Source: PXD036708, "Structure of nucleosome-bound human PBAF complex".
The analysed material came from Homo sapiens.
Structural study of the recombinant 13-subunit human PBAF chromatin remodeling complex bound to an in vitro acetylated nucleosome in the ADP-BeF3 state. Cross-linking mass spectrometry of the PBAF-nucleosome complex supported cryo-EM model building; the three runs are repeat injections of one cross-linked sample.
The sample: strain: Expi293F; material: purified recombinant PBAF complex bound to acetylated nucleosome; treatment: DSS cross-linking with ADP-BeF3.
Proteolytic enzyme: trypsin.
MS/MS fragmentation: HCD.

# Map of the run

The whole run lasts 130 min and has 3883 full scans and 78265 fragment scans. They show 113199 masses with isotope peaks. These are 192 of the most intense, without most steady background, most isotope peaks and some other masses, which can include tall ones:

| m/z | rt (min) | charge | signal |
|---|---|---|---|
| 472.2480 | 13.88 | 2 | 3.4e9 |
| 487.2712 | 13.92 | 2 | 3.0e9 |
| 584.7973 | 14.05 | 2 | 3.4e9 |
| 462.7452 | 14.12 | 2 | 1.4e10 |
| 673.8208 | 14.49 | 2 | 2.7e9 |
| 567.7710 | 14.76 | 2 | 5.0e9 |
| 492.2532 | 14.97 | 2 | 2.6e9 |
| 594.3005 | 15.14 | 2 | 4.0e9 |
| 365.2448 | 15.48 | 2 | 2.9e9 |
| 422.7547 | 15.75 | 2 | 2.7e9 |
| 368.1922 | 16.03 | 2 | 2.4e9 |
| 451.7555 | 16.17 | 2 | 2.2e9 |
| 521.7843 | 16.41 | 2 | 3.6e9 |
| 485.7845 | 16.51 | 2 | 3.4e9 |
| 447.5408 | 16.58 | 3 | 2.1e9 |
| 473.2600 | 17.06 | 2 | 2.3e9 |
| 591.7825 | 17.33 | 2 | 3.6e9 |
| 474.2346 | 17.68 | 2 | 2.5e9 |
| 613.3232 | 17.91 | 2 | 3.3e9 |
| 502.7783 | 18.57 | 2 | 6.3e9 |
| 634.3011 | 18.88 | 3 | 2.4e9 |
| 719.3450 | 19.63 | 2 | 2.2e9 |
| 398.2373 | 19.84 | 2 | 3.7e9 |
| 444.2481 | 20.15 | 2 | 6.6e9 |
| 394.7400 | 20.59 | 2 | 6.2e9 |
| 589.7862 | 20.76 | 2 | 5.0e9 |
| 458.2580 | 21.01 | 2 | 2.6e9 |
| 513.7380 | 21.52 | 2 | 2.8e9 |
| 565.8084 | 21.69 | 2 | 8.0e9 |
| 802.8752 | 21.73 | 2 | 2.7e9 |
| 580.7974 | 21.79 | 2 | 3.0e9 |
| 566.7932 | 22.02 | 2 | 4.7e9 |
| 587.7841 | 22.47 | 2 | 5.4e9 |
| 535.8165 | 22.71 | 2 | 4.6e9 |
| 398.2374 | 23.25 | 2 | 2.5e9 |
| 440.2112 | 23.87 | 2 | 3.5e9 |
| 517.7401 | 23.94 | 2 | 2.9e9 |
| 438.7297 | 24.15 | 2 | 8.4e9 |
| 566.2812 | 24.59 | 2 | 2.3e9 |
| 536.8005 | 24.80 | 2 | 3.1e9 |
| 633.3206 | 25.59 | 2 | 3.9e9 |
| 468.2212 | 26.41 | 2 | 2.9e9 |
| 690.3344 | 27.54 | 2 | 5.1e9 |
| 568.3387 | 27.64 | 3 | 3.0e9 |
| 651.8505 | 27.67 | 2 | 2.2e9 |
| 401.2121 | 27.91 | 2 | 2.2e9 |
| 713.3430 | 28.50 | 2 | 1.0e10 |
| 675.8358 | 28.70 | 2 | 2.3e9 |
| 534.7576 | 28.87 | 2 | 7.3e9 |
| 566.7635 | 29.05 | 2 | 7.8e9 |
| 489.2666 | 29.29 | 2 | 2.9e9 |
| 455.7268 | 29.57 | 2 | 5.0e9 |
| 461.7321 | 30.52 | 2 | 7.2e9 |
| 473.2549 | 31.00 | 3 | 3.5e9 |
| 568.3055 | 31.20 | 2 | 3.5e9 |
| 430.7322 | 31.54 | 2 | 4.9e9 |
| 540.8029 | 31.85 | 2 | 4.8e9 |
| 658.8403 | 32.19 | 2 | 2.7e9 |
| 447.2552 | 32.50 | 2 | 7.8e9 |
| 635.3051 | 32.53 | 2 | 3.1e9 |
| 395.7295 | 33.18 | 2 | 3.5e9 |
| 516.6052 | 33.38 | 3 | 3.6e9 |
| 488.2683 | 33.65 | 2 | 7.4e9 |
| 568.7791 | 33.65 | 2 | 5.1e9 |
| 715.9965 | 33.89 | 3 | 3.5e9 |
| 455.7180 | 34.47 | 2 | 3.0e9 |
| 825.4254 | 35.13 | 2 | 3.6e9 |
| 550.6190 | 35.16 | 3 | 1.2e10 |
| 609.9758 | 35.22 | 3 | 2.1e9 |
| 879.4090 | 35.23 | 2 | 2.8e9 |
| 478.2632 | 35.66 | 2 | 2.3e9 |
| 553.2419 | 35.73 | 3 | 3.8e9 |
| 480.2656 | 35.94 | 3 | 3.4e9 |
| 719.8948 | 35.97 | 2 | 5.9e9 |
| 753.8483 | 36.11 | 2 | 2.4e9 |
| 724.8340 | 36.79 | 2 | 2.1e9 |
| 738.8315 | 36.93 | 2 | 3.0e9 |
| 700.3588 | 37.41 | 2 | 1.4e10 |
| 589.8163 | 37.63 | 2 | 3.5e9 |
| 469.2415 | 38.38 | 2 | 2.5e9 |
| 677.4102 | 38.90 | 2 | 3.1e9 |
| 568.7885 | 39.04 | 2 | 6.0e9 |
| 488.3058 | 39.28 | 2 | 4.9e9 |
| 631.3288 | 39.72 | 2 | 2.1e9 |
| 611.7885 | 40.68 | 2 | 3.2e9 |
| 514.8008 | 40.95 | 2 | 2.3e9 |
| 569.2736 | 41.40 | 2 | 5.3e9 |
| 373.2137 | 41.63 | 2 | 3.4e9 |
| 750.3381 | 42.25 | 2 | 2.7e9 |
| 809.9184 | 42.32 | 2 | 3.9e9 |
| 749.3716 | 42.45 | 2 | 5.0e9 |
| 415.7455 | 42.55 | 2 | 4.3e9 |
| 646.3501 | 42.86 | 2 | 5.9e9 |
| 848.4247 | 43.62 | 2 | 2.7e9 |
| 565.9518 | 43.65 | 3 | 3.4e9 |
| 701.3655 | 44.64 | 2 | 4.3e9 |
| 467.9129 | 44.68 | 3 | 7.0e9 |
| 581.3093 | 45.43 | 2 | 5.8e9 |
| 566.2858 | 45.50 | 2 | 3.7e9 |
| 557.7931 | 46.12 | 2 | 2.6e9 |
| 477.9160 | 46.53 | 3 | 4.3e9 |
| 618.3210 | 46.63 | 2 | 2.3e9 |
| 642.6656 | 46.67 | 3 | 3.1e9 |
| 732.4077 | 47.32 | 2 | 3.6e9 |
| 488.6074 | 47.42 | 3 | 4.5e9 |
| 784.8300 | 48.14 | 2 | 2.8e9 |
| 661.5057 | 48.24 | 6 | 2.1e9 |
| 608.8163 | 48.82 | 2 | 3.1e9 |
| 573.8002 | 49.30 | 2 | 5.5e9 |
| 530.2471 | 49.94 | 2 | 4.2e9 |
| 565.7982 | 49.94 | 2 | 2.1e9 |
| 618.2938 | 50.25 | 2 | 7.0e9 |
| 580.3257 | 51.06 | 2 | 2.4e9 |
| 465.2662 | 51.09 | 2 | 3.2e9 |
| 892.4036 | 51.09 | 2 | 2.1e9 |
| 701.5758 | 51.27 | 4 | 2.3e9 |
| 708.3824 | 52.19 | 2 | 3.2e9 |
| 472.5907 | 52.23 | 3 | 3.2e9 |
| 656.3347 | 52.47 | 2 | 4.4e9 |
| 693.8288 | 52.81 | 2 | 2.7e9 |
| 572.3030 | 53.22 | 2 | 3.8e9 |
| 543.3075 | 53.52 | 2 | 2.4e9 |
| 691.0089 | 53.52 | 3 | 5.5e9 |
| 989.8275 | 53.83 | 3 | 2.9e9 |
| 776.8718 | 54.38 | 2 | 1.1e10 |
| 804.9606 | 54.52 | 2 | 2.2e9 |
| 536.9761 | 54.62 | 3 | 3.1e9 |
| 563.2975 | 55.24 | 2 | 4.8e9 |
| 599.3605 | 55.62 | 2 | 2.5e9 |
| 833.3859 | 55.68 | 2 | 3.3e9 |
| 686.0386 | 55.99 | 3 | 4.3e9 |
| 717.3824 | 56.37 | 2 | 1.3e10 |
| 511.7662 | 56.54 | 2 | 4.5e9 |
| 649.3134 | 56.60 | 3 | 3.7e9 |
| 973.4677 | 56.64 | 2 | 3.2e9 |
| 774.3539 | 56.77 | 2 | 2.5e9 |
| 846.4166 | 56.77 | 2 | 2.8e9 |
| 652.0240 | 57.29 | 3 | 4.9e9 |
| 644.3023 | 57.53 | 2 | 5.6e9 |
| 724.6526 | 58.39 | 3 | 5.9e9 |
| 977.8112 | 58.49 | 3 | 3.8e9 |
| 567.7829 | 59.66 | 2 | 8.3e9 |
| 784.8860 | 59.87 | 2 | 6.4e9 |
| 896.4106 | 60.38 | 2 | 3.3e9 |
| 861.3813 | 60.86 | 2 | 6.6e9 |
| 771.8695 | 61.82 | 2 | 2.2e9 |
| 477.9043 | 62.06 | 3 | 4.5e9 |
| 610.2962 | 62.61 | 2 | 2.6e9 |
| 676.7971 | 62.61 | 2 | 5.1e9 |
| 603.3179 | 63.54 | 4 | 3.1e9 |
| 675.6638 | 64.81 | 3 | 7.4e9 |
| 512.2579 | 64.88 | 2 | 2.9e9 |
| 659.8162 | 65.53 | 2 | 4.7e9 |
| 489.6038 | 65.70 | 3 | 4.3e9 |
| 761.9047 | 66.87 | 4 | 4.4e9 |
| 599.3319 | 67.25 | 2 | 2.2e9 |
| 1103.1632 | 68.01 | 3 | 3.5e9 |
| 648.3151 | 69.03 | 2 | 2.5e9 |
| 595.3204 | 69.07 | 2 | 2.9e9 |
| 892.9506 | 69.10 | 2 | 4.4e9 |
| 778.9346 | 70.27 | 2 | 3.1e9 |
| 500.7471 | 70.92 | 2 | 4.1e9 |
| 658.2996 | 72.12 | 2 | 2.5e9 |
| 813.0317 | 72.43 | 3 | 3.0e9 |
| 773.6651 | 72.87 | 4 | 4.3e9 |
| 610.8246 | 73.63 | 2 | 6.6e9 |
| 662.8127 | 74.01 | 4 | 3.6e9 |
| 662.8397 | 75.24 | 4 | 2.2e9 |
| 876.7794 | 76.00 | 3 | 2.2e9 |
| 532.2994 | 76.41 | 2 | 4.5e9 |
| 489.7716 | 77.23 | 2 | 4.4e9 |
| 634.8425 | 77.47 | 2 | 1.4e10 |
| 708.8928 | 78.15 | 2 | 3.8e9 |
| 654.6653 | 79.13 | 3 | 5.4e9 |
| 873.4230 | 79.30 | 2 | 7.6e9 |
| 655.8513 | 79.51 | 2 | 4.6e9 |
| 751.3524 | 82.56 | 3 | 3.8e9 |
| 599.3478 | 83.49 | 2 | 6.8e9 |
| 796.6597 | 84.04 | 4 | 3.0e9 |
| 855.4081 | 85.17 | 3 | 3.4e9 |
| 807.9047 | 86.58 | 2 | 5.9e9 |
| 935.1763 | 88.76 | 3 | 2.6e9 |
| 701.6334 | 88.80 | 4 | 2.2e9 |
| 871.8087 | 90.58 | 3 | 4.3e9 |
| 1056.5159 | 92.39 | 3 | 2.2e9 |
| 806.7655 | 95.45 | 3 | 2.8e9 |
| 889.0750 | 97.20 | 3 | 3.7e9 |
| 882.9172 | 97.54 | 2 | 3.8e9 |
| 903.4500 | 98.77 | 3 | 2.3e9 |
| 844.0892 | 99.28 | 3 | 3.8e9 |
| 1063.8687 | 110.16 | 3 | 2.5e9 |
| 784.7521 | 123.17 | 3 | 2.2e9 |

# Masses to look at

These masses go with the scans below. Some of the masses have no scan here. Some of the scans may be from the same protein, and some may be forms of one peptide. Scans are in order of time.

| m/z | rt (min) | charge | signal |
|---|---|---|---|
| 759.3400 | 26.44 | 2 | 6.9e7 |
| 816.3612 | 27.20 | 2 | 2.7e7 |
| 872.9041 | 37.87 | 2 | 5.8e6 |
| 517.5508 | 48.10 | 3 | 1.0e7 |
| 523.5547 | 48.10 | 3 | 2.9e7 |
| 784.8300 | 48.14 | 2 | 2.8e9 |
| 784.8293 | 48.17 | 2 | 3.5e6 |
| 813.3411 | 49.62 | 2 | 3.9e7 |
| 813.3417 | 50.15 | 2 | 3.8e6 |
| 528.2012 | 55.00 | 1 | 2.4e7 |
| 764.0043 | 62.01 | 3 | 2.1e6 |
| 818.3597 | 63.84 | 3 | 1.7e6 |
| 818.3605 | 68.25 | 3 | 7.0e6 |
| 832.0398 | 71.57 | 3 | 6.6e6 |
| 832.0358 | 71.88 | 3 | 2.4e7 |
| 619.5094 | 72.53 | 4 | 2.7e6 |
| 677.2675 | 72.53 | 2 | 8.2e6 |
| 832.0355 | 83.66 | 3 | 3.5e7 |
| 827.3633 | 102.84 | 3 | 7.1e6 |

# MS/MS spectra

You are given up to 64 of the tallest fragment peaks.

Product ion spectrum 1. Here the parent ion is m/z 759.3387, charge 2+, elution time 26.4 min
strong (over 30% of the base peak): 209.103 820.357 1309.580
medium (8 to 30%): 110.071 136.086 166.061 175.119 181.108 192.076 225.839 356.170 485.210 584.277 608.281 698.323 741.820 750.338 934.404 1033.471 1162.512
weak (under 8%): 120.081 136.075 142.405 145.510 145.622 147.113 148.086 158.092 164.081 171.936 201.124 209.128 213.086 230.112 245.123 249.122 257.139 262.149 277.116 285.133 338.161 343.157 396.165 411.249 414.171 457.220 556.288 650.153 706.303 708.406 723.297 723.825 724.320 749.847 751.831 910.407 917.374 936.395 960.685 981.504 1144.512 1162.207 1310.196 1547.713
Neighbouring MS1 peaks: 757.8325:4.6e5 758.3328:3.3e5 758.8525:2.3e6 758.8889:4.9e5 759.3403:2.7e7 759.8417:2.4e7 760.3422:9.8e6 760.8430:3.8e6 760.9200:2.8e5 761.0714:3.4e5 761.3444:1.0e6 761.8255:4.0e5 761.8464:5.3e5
Sequence: AHFEVNPDC(cam)SVSR (99%)
Source protein: AT-rich interactive domain-containing protein 2 (ARID2, Q68CP9)
Annotation: 110.071 is H immonium; 120.081 is F immonium; 158.092 is y1-NH3; 175.119 is y1; 181.108 is a2; 209.103 is b2; 213.086 is internal PD; 245.123 is y2-NH3; 249.122 is internal FE-CO; 257.139 is internal HF-CO; 262.149 is y2; 277.116 is internal FE; 285.133 is internal HF; 338.161 is b3-H2O; 356.170 is b3; 457.220 is a4; 485.210 is b4; 556.288 is a5; 584.277 is b5; 608.281 is y5; 698.323 is b6; 723.297 is y6; 723.825 is y12++; 724.320 is y12++ 13C; 750.338 is precursor-H2O++; 820.357 is y7; 910.407 is b8; 917.374 is y8-NH3; 934.404 is y8; 1033.471 is y9; 1144.512 is y10-H2O; 1162.512 is y10; 1309.580 is y11

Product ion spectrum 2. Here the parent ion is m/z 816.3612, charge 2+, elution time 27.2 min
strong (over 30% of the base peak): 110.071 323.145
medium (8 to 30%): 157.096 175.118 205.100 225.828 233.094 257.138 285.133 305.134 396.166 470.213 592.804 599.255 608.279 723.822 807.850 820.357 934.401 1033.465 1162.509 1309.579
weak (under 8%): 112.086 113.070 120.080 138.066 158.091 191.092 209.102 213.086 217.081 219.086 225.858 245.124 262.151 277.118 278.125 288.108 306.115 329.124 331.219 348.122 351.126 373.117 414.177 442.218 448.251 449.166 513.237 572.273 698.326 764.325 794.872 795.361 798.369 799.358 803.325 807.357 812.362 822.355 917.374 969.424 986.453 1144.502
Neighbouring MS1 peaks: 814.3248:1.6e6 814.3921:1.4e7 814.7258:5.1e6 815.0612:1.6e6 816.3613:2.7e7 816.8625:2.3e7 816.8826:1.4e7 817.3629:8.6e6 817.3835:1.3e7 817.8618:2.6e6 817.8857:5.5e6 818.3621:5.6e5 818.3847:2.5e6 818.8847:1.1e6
Relative to scan 1, the neutral mass is about 114.05 Da heavier. The peaks in common include that scan's y2, y5, y7, y8, y9, y10, y11 and y12++. Shifted by that mass: scan 1's b2 to 323.145 (b3 here), b3 to 470.213 (b4 here), b4 to 599.255 (b5 here), b5 to 698.326 (b6 here), b6 to 812.362 (b7 here).
Sequence: NAHFEVNPDC(cam)SVSR (99%)
Source protein: AT-rich interactive domain-containing protein 2 (ARID2, Q68CP9)
Annotation: 110.071 is H immonium; 112.086 is R-NH3 immonium; 120.080 is F immonium; 158.091 is a2; 175.118 is y1; 209.102 is internal AH; 213.086 is internal PD; 245.124 is y2-NH3; 257.138 is internal HF-CO; 262.151 is y2; 277.118 is internal FE; 285.133 is internal HF; 305.134 is b3-H2O; 306.115 is b3-NH3; 323.145 is b3; 373.117 is internal PDC(cam); 396.166 is internal HFE-H2O; 414.177 is internal HFE; 442.218 is a4; 448.251 is y4; 470.213 is b4; 599.255 is b5; 608.279 is y5; 698.326 is b6; 723.822 is y12++; 803.325 is y7-NH3; 807.357 is precursor-H2O++; 807.850 is precursor-NH3++; 812.362 is b7; 820.357 is y7; 917.374 is y8-NH3; 934.401 is y8; 1033.465 is y9; 1144.502 is y10-H2O; 1162.509 is y10; 1309.579 is y11

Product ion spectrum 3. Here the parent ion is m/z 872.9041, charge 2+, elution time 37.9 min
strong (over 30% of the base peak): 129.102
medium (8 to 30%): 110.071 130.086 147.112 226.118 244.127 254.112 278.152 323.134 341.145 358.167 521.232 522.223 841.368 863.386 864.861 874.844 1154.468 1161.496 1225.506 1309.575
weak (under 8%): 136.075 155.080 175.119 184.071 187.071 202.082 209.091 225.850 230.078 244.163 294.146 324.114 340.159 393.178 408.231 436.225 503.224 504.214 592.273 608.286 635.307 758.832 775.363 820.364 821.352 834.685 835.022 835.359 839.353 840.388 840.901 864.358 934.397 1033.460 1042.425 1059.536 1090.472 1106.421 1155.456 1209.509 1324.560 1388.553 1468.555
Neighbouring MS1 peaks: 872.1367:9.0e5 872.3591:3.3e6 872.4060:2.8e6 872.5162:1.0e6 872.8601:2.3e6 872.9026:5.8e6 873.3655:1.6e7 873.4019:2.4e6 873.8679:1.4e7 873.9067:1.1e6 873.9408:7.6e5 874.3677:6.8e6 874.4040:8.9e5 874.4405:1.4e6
Against scan 2, the neutral mass is about 113.09 Da heavier. The peaks in common include that scan's y1, y5, y7, y8, y9 and y11. Moved by the same mass: that scan's b3 to 436.225 (b4 here).
Sequence: LNAHFEVNPDC(cam)SVSR (75%)
Source protein: AT-rich interactive domain-containing protein 2 (ARID2, Q68CP9), if the peptide is right
Annotation: 110.071 is H immonium; 175.119 is y1; 408.231 is a4; 436.225 is b4; 608.286 is y5; 820.364 is y7; 934.397 is y8; 1033.460 is y9; 1309.575 is y11

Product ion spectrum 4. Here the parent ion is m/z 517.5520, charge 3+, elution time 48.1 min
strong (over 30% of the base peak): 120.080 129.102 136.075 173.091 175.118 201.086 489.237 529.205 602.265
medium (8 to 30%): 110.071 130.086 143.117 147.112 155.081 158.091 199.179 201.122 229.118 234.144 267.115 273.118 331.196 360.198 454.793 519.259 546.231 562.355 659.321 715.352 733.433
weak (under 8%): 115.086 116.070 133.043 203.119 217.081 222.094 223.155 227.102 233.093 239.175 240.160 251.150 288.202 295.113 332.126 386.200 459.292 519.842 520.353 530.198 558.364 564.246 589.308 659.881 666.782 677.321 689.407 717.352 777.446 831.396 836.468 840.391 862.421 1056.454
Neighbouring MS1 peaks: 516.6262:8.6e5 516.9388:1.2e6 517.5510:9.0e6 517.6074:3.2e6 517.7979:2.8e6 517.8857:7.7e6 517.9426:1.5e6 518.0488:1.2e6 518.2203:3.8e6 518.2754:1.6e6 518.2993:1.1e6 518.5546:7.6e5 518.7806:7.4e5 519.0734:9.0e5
Sequence: AEMYSEYLST(-h2o)C(cam)SK (45%); alternatively AEMYSEYLS(-h2o)TC(cam)SK (40%)
Too few site-determining ions to place the modification firmly.
Source protein: AT-rich interactive domain-containing protein 2 (ARID2, Q68CP9)
Annotation, taking the likeliest candidate: 129.102 is y1-H2O; 130.086 is y1-NH3; 133.043 is C(cam) immonium; 136.075 is Y immonium; 147.112 is y1; 173.091 is a2; 201.086 is b2; 234.144 is y2; 332.126 is b3; 546.231 is y5-H2O; 564.246 is y5; 659.321 is y6-H2O; 666.782 is y11-H2O++; 677.321 is y6; 840.391 is y7; 1056.454 is y9

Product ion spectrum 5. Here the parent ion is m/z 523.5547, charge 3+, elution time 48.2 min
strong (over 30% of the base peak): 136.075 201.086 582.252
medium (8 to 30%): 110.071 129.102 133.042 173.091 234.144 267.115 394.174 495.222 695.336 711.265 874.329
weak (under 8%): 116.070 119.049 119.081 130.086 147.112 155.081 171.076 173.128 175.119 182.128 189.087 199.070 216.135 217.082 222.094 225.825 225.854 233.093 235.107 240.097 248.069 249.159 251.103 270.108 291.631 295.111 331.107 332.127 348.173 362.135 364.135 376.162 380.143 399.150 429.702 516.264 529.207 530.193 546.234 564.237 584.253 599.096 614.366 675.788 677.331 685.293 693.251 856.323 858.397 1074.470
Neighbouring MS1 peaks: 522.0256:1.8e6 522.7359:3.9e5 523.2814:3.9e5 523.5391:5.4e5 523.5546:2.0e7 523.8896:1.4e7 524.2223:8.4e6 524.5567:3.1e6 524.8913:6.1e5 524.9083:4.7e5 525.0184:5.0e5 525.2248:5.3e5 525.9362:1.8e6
Sequence: AEMYSEYLSTC(cam)SK (99%)
Source protein: AT-rich interactive domain-containing protein 2 (ARID2, Q68CP9)
Annotation: 129.102 is y1-H2O; 130.086 is y1-NH3; 133.042 is C(cam) immonium; 136.075 is Y immonium; 147.112 is y1; 171.076 is internal ST-H2O; 173.091 is a2; 189.087 is internal ST; 199.070 is internal SE-H2O; 201.086 is b2; 216.135 is y2-H2O; 217.082 is internal SE; 233.093 is internal YS-H2O; 234.144 is y2; 248.069 is internal C(cam)S; 251.103 is internal YS; 267.115 is internal MY-CO; 291.631 is y5++; 295.111 is internal MY; 332.127 is b3; 348.173 is y6++; 362.135 is internal YSE-H2O; 376.162 is y3-H2O; 380.143 is internal YSE; 394.174 is y3; 429.702 is y7++; 495.222 is y4; 564.237 is y5-H2O; 582.252 is y5; 675.788 is y11-H2O++; 677.331 is y6-H2O; 693.251 is b6-H2O; 695.336 is y6; 711.265 is b6; 856.323 is b7-H2O; 858.397 is y7; 874.329 is b7; 1074.470 is y9

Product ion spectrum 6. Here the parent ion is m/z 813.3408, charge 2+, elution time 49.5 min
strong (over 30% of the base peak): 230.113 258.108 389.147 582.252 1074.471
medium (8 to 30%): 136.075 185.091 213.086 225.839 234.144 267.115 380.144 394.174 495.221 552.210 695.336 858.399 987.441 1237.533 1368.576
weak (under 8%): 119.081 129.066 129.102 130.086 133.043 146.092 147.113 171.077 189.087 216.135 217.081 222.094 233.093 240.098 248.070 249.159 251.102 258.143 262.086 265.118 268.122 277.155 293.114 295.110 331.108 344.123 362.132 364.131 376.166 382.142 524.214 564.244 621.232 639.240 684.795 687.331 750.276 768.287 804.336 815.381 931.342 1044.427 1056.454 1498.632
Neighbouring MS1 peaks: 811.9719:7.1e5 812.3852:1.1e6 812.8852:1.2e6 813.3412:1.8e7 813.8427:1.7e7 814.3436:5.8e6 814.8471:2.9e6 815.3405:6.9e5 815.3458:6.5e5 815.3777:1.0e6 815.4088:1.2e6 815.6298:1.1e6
Compared with scan 5, this peptide measures about 57.02 Da heavier. Shared peaks include that scan's y1, y2, y3, y4, y5, y6, y7 and y9. Shifted by that mass: that scan's b2 to 258.108, b3 to 389.147, b6 to 768.287, b7 to 931.342.
Sequence: (cam)-AEMYSEYLSTC(cam)SK (75%); alternatively AE(cam)MYSEYLSTC(cam)SK (10%)
Too few site-determining ions to place the modification firmly.
Source protein: AT-rich interactive domain-containing protein 2 (ARID2, Q68CP9)
Annotation, taking the likeliest candidate: 129.066 is b1; 129.102 is y1-H2O; 130.086 is y1-NH3; 133.043 is C(cam) immonium; 136.075 is Y immonium; 147.113 is y1; 171.077 is internal ST-H2O; 189.087 is internal ST; 216.135 is y2-H2O; 217.081 is internal SE; 230.113 is a2; 233.093 is internal YS-H2O; 234.144 is y2; 240.098 is b2-H2O; 248.070 is internal C(cam)S; 249.159 is internal YL-CO; 251.102 is internal YS; 258.108 is b2; 262.086 is internal TC(cam); 265.118 is internal EY-CO; 267.115 is internal MY-CO; 277.155 is internal YL; 293.114 is internal EY; 295.110 is internal MY; 362.132 is internal YSE-H2O; 364.131 is internal MYS-H2O; 376.166 is y3-H2O; 380.144 is internal YSE; 382.142 is internal MYS; 389.147 is b3; 394.174 is y3; 495.221 is y4; 524.214 is a4; 552.210 is b4; 564.244 is y5-H2O; 582.252 is y5; 621.232 is b5-H2O; 639.240 is b5; 684.795 is y11++; 695.336 is y6; 750.276 is b6-H2O; 768.287 is b6; 804.336 is precursor-H2O++; 858.399 is y7; 931.342 is b7; 987.441 is y8; 1044.427 is b8; 1056.454 is y9-H2O; 1074.471 is y9; 1237.533 is y10; 1368.576 is y11

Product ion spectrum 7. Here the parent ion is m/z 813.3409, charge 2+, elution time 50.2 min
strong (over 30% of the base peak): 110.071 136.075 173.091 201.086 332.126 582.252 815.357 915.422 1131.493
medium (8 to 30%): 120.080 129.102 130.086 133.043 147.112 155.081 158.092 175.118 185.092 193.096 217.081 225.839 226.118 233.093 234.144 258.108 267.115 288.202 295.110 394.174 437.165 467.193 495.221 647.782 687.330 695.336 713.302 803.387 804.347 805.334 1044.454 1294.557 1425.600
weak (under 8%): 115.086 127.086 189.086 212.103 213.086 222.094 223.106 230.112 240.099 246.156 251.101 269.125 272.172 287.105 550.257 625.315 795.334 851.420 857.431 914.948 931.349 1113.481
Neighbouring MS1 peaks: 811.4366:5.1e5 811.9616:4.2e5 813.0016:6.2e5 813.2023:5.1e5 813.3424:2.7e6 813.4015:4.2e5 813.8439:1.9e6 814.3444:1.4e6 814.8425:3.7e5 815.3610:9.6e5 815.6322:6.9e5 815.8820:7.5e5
Sequence: unknown

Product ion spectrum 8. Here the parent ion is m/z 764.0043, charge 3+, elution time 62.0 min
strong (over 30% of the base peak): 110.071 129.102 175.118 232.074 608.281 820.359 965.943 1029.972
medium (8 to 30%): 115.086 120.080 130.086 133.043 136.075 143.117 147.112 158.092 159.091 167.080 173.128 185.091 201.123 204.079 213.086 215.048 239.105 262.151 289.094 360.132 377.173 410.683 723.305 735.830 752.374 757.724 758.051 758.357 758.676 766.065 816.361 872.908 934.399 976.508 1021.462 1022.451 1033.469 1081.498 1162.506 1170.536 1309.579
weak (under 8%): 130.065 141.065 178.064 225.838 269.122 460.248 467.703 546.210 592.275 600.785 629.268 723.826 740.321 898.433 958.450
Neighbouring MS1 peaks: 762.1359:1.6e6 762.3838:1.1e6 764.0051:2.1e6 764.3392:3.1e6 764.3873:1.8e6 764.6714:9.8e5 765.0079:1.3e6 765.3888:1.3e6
Relative to scan 2, this peptide measures about 658.28 Da heavier. Recurring here: that scan's y2, y5, y7, y8, y9, y10, y11 and y12++.
Sequence: AC(cam)QWLNAHFEVNPDC(cam)SVSR (99%)
Source protein: AT-rich interactive domain-containing protein 2 (ARID2, Q68CP9)
Annotation: 110.071 is H immonium; 120.080 is F immonium; 133.043 is C(cam) immonium; 158.092 is y1-NH3; 159.091 is W immonium; 175.118 is y1; 185.091 is internal PD-CO; 204.079 is a2; 213.086 is internal PD; 232.074 is b2; 262.151 is y2; 289.094 is internal C(cam)Q; 360.132 is b3; 410.683 is y7++; 467.703 is y8++; 546.210 is b4; 608.281 is y5; 723.305 is y6; 723.826 is y12++; 735.830 is b12++; 816.361 is y14++; 820.359 is y7; 872.908 is y15++; 934.399 is y8; 965.943 is y16++; 1021.462 is y17-NH3++; 1029.972 is y17++; 1033.469 is y9; 1162.506 is y10; 1309.579 is y11

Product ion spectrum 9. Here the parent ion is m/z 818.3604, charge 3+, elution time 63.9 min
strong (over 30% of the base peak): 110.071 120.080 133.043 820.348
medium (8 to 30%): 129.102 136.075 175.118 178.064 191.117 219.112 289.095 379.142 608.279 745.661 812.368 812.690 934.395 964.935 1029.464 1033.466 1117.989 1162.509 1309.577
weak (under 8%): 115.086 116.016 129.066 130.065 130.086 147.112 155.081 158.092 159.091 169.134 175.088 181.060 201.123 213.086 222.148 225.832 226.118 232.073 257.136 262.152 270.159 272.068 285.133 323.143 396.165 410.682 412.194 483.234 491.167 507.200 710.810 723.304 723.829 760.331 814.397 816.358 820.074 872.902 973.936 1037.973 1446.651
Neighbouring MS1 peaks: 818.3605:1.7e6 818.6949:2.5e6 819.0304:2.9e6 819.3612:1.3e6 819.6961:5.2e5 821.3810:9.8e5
Relative to scan 8, the neutral mass is about 163.07 Da heavier. Recurring here: scan 8's y7++, y8, y9, y10, y11, y12++, y14++ and y15++.
Sequence: FAC(cam)QW(ox)LNAHFEVNPDC(cam)SVSR (90%)
Source protein: AT-rich interactive domain-containing protein 2 (ARID2, Q68CP9)
Annotation: 110.071 is H immonium; 120.080 is F immonium; 133.043 is C(cam) immonium; 158.092 is y1-NH3; 159.091 is W immonium; 175.118 is y1; 191.117 is a2; 213.086 is internal PD; 219.112 is b2; 232.073 is internal AC(cam); 257.136 is internal HF-CO; 262.152 is y2; 285.133 is internal HF; 289.095 is internal C(cam)Q; 323.143 is internal NAH; 379.142 is b3; 410.682 is y7++; 491.167 is internal C(cam)QW(ox); 507.200 is b4; 608.279 is y5; 710.810 is b11++; 723.304 is y6; 723.829 is y12++; 745.661 is y18+++; 760.331 is b12++; 812.368 is precursor-H2O+++; 812.690 is precursor-NH3+++; 816.358 is y14++; 820.348 is y7; 872.902 is y15++; 934.395 is y8; 964.935 is y16-H2O++; 973.936 is y16++; 1029.464 is y17-NH3++; 1033.466 is y9; 1037.973 is y17++; 1117.989 is y18++; 1162.509 is y10; 1309.577 is y11; 1446.651 is y12

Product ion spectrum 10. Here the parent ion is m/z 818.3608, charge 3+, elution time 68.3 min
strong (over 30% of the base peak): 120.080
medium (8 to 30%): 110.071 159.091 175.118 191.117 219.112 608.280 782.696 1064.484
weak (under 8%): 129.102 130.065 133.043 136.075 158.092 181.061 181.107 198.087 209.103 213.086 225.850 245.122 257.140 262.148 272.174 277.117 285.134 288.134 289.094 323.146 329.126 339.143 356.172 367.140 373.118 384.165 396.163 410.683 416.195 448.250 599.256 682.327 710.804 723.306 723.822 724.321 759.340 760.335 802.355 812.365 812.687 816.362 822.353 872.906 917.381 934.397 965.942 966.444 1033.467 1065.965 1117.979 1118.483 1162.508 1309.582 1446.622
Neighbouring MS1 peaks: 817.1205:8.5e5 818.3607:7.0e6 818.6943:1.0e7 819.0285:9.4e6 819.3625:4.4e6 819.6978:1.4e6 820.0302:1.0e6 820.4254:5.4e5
The same precursor as scan 9, but 4 min later. The peaks in common include scan 9's y9, y10, y11, y12, y12++, y14++, y15++ and y18++.
Sequence: FAC(cam)QW(ox)LNAHFEVNPDC(cam)SVSR (50%)
Source protein: AT-rich interactive domain-containing protein 2 (ARID2, Q68CP9), if the peptide is right
Annotation: 110.071 is H immonium; 120.080 is F immonium; 133.043 is C(cam) immonium; 158.092 is y1-NH3; 159.091 is W immonium; 175.118 is y1; 181.107 is internal AH-CO; 191.117 is a2; 209.103 is internal AH; 213.086 is internal PD; 219.112 is b2; 245.122 is y2-NH3; 257.140 is internal HF-CO; 262.148 is y2; 277.117 is internal FE; 285.134 is internal HF; 289.094 is internal C(cam)Q; 323.146 is internal NAH; 356.172 is internal AHF; 373.118 is internal PDC(cam); 410.683 is y7++; 448.250 is y4; 608.280 is y5; 710.804 is b11++; 723.306 is y6; 723.822 is y12++; 724.321 is y12++ 13C; 759.340 is y13++; 760.335 is b12++; 802.355 is y7-H2O; 812.365 is precursor-H2O+++; 812.687 is precursor-NH3+++; 816.362 is y14++; 822.353 is b6; 872.906 is y15++; 917.381 is y8-NH3; 934.397 is y8; 1033.467 is y9; 1117.979 is y18++; 1118.483 is y18++ 13C; 1162.508 is y10; 1309.582 is y11; 1446.622 is y12

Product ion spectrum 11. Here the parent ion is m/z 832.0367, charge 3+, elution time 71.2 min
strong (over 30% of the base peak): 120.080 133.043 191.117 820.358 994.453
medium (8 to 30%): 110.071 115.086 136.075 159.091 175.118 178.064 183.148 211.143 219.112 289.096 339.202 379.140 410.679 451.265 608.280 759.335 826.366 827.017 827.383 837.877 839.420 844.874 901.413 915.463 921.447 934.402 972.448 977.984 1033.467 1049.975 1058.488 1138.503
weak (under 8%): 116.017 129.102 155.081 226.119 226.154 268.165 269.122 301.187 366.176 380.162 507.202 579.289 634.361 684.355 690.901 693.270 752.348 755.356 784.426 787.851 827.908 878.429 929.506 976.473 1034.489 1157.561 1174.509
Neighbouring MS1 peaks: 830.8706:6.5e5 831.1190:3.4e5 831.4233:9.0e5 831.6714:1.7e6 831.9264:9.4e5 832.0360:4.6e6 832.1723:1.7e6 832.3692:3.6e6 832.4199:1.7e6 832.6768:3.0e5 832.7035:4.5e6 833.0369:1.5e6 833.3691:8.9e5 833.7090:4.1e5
Compared with scan 9, this peptide measures about 41.03 Da heavier. Shared peaks include scan 9's b3, b4, y1, y5, y7, y7++, y8 and y9. Shifted by that mass, divided by the ion's charge: that scan's y16++ to 994.453, y17++ to 1058.488, y18++ to 1138.503, y18+++ to 759.335.
Sequence: FAC(cam)QWLNAH(cam)FEVNPDC(cam)SVSR (50%); alternatively FAC(cam)QWLNAHFE(cam)VNPDC(cam)SVSR (20%)
Too few site-determining ions to place the modification firmly.
Source protein: AT-rich interactive domain-containing protein 2 (ARID2, Q68CP9), if the peptide is right
Annotation, taking the likeliest candidate: 110.071 is H immonium; 120.080 is F immonium; 133.043 is C(cam) immonium; 159.091 is W immonium; 175.118 is y1; 191.117 is a2; 219.112 is b2; 289.096 is internal C(cam)Q; 379.140 is b3; 410.679 is y7++; 507.202 is b4; 608.280 is y5; 693.270 is b5; 759.335 is y18+++; 787.851 is y13++; 820.358 is y7; 826.366 is precursor-NH3+++; 837.877 is b13++; 844.874 is y14++; 901.413 is y15++; 934.402 is y8; 994.453 is y16++; 1033.467 is y9; 1049.975 is y17-NH3++; 1058.488 is y17++; 1138.503 is y18++

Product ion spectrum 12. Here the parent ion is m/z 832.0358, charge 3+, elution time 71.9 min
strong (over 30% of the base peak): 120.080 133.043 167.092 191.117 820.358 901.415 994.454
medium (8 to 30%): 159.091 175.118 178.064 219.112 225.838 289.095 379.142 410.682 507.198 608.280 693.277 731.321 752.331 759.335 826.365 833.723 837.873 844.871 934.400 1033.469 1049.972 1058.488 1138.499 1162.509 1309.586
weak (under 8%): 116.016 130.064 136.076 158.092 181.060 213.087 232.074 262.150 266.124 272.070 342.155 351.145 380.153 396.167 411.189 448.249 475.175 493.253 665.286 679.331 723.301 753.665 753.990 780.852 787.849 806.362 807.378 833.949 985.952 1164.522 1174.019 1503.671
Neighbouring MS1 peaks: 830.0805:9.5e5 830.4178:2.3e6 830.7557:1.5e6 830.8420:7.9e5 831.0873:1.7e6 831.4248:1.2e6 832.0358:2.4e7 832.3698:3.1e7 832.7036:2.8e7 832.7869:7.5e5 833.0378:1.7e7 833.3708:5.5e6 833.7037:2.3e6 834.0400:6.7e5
Compared with scan 9, this peptide measures about 41.03 Da heavier. Shared peaks include that scan's y5, y6, y7, y7++, y8, y9, y10 and y11. Moved by the same mass, divided by the ion's charge: that scan's b11++ to 731.321, b12++ to 780.852, y16++ to 994.454, y17++ to 1058.488, y18++ to 1138.499.
Sequence: FAC(cam)QWLNAH(cam)FEVNPDC(cam)SVSR (90%)
Source protein: AT-rich interactive domain-containing protein 2 (ARID2, Q68CP9)
Annotation: 120.080 is F immonium; 133.043 is C(cam) immonium; 158.092 is y1-NH3; 159.091 is W immonium; 175.118 is y1; 191.117 is a2; 213.087 is internal PD; 219.112 is b2; 232.074 is internal AC(cam); 262.150 is y2; 266.124 is internal AH(cam); 289.095 is internal C(cam)Q; 342.155 is internal H(cam)F; 351.145 is a3; 379.142 is b3; 410.682 is y7++; 448.249 is y4; 475.175 is internal C(cam)QW; 493.253 is internal LNAH(cam); 507.198 is b4; 608.280 is y5; 665.286 is a5; 693.277 is b5; 723.301 is y6; 731.321 is b11++; 752.331 is y12++; 759.335 is y18+++; 780.852 is b12++; 787.849 is y13++; 806.362 is b6; 820.358 is y7; 826.365 is precursor-NH3+++; 837.873 is b13++; 844.871 is y14++; 901.415 is y15++; 934.400 is y8; 994.454 is y16++; 1033.469 is y9; 1049.972 is y17-NH3++; 1058.488 is y17++; 1138.499 is y18++; 1162.509 is y10; 1174.019 is y19++; 1309.586 is y11; 1503.671 is y12

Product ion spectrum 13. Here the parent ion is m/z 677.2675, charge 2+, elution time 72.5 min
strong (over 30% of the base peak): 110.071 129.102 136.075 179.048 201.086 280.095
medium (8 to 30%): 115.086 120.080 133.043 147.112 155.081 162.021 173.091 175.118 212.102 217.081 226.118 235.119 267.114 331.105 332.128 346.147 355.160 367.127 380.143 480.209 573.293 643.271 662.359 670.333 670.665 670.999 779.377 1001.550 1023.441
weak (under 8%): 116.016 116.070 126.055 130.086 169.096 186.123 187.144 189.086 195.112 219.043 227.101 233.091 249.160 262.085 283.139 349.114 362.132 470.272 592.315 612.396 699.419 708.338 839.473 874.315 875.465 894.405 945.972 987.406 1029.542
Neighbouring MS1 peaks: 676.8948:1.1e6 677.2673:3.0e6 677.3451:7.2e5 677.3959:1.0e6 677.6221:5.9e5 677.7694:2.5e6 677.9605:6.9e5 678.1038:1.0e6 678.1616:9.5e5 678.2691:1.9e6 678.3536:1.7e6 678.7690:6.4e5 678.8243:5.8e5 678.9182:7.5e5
Against scan 5, the neutral mass is about 215.12 Da lighter. Recurring here: scan 5's b2, b3 and b7. Moved by the same mass: scan 5's y3 to 179.048 (y1 here), y4 to 280.095 (y2 here), y5 to 367.127 (y3 here), y6 to 480.209 (y4 here), y7 to 643.271 (y5 here).
Sequence: AEMYSEYLSTC(cam) (99%)
Source protein: AT-rich interactive domain-containing protein 2 (ARID2, Q68CP9)
Annotation: 133.043 is C(cam) immonium; 136.075 is Y immonium; 173.091 is a2; 179.048 is y1; 201.086 is b2; 262.085 is y2-H2O; 280.095 is y2; 332.128 is b3; 349.114 is y3-H2O; 362.132 is internal YSE-H2O; 367.127 is y3; 380.143 is internal YSE; 480.209 is y4; 643.271 is y5; 874.315 is b7; 987.406 is b8

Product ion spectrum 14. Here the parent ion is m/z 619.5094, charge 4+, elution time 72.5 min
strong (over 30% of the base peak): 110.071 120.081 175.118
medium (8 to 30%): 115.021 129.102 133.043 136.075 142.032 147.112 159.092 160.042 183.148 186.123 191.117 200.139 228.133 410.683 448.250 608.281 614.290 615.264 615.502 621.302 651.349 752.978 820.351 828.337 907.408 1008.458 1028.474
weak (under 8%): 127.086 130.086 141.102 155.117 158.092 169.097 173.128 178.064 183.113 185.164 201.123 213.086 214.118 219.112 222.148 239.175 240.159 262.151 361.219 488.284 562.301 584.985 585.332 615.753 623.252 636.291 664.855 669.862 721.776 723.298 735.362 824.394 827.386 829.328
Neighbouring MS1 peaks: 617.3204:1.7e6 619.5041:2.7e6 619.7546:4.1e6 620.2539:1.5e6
Sequence: FAC(cam)QWLNAHFEVNPDC(cam)SVSR with a calcium ion in place of two protons (+37.947 Da) (unlocalised) (40%)
Source protein: AT-rich interactive domain-containing protein 2 (ARID2, Q68CP9), if the peptide is right
Annotation: 110.071 is H immonium; 120.081 is F immonium; 133.043 is C(cam) immonium; 158.092 is y1-NH3; 159.092 is W immonium; 175.118 is y1; 186.123 is internal VN-CO; 191.117 is a2; 200.139 is internal LN-CO; 213.086 is internal PD; 214.118 is internal VN; 219.112 is b2; 228.133 is internal LN; 262.151 is y2; 361.219 is y3; 410.683 is y7++; 448.250 is y4; 608.281 is y5; 721.776 is b11++; 723.298 is y6; 752.978 is y18+++; 820.351 is y7; 828.337 is b13++

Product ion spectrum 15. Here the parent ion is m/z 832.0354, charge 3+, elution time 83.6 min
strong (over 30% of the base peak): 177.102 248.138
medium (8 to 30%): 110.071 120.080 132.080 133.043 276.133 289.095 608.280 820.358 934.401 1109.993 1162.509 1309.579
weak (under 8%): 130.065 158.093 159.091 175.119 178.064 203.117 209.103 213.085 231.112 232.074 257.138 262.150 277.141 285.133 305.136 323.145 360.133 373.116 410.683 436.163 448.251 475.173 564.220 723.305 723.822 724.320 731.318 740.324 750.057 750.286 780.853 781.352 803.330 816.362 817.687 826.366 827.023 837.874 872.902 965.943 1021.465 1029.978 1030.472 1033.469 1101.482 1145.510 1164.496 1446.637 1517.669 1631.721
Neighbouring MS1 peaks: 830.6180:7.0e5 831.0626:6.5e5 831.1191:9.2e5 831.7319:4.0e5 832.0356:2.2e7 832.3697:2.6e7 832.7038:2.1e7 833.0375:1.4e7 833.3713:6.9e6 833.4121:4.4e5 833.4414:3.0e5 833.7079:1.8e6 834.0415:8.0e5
The same precursor as scan 12, but 12 min later. A modification may sit on another residue here, which would move the fragments between the two sites. Shared peaks include that scan's y5, y6, y7, y7++, y8, y9, y10 and y11.
Sequence: (cam)-FAC(cam)QWLNAHFEVNPDC(cam)SVSR (70%)
Source protein: AT-rich interactive domain-containing protein 2 (ARID2, Q68CP9), if the peptide is right
Annotation: 110.071 is H immonium; 120.080 is F immonium; 133.043 is C(cam) immonium; 158.093 is y1-NH3; 159.091 is W immonium; 175.119 is y1; 177.102 is a1; 209.103 is internal AH; 213.085 is internal PD; 232.074 is internal AC(cam); 248.138 is a2; 257.138 is internal HF-CO; 262.150 is y2; 276.133 is b2; 285.133 is internal HF; 289.095 is internal C(cam)Q; 323.145 is internal NAH; 360.133 is internal AC(cam)Q; 373.116 is internal PDC(cam); 410.683 is y7++; 436.163 is b3; 448.251 is y4; 475.173 is internal C(cam)QW; 564.220 is b4; 608.280 is y5; 723.305 is y6; 723.822 is y12++; 724.320 is y12++ 13C; 731.318 is b11++; 740.324 is y18+++; 780.853 is b12++; 781.352 is b12++ 13C; 803.330 is y7-NH3; 816.362 is y14++; 820.358 is y7; 826.366 is precursor-NH3+++; 837.874 is b13++; 872.902 is y15++; 934.401 is y8; 965.943 is y16++; 1021.465 is y17-NH3++; 1029.978 is y17++; 1030.472 is y17++ 13C; 1033.469 is y9; 1101.482 is y18-NH3++; 1109.993 is y18++; 1145.510 is y19++; 1162.509 is y10; 1309.579 is y11; 1446.637 is y12; 1517.669 is y13; 1631.721 is y14

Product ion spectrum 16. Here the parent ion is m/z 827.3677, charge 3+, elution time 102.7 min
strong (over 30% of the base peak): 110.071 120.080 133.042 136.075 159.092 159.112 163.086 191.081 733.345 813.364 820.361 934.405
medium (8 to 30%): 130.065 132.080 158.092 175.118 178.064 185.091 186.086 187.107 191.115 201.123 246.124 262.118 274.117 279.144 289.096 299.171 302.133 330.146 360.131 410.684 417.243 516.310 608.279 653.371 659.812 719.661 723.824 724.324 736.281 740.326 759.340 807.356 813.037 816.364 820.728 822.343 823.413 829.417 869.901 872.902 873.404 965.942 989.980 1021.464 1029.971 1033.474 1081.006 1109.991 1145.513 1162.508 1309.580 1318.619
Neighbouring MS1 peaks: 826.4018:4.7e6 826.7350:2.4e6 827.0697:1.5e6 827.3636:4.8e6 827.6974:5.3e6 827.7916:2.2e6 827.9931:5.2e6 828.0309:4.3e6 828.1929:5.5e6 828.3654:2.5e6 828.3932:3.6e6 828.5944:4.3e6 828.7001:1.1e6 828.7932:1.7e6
Relative to scan 12, the neutral mass is about 14.00 Da lighter. Shared peaks include scan 12's y1, y5, y7, y7++, y8, y9, y10 and y11.
Sequence: (carb)-FAC(cam)QWLNAHFEVNPDC(cam)SVSR (85%)
Source protein: AT-rich interactive domain-containing protein 2 (ARID2, Q68CP9)
Annotation: 110.071 is H immonium; 120.080 is F immonium; 133.042 is C(cam) immonium; 158.092 is y1-NH3; 159.092 is W immonium; 159.112 is internal SV-CO; 163.086 is a1; 175.118 is y1; 186.086 is internal NA; 187.107 is internal SV; 191.081 is b1; 262.118 is b2; 289.096 is internal C(cam)Q; 299.171 is internal LNA; 360.131 is internal AC(cam)Q; 410.684 is y7++; 608.279 is y5; 723.824 is y12++; 724.324 is y12++ 13C; 736.281 is b5; 740.326 is y18+++; 759.340 is y13++; 807.356 is y14-H2O++; 816.364 is y14++; 820.361 is y7; 822.343 is b13-NH3++; 872.902 is y15++; 873.404 is y15++ 13C; 934.405 is y8; 965.942 is y16++; 1021.464 is y17-NH3++; 1029.971 is y17++; 1033.474 is y9; 1145.513 is y19++; 1162.508 is y10; 1309.580 is y11

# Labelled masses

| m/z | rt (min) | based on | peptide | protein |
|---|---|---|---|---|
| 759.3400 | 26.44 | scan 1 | AHFEVNPDC(cam)SVSR | ARID2 |
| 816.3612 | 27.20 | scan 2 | NAHFEVNPDC(cam)SVSR | ARID2 |
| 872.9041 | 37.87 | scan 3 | LNAHFEVNPDC(cam)SVSR (uncertain) | ARID2, if the peptide is right |
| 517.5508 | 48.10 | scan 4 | AEMYSEYLST(-h2o)C(cam)SK (site uncertain) | ARID2 |
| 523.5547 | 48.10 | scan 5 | AEMYSEYLSTC(cam)SK | ARID2 |
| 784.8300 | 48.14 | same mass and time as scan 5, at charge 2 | AEMYSEYLSTC(cam)SK | ARID2 |
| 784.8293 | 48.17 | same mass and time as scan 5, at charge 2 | AEMYSEYLSTC(cam)SK | ARID2 |
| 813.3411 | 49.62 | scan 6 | (cam)-AEMYSEYLSTC(cam)SK (site uncertain) | ARID2 |
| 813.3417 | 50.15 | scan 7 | unlabelled | - |
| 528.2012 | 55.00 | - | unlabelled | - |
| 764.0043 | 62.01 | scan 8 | AC(cam)QWLNAHFEVNPDC(cam)SVSR | ARID2 |
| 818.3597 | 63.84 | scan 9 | FAC(cam)QW(ox)LNAHFEVNPDC(cam)SVSR | ARID2 |
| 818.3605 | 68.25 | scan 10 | FAC(cam)QW(ox)LNAHFEVNPDC(cam)SVSR (uncertain) | ARID2, if the peptide is right |
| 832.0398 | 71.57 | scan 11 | FAC(cam)QWLNAH(cam)FEVNPDC(cam)SVSR (uncertain) | ARID2, if the peptide is right |
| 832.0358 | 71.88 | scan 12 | FAC(cam)QWLNAH(cam)FEVNPDC(cam)SVSR | ARID2 |
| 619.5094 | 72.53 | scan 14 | FAC(cam)QWLNAHFEVNPDC(cam)SVSR with a calcium ion in place of two protons (+37.947 Da); the site is not settled (only a guess) | ARID2, if the peptide is right |
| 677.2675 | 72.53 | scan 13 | AEMYSEYLSTC(cam) | ARID2 |
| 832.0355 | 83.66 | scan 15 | (cam)-FAC(cam)QWLNAHFEVNPDC(cam)SVSR (uncertain) | ARID2, if the peptide is right |
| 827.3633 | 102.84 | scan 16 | (carb)-FAC(cam)QWLNAHFEVNPDC(cam)SVSR | ARID2 |

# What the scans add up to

- Scans 1, 2, 4, 5, 6, 8, 9, 12, 13 and 16: 6 peptides of AT-rich interactive domain-containing protein 2 (ARID2, Q68CP9). These scans cover residues 523-555 of its 1835 residues. Scans 3, 10, 11, 14 and 15 may belong here too.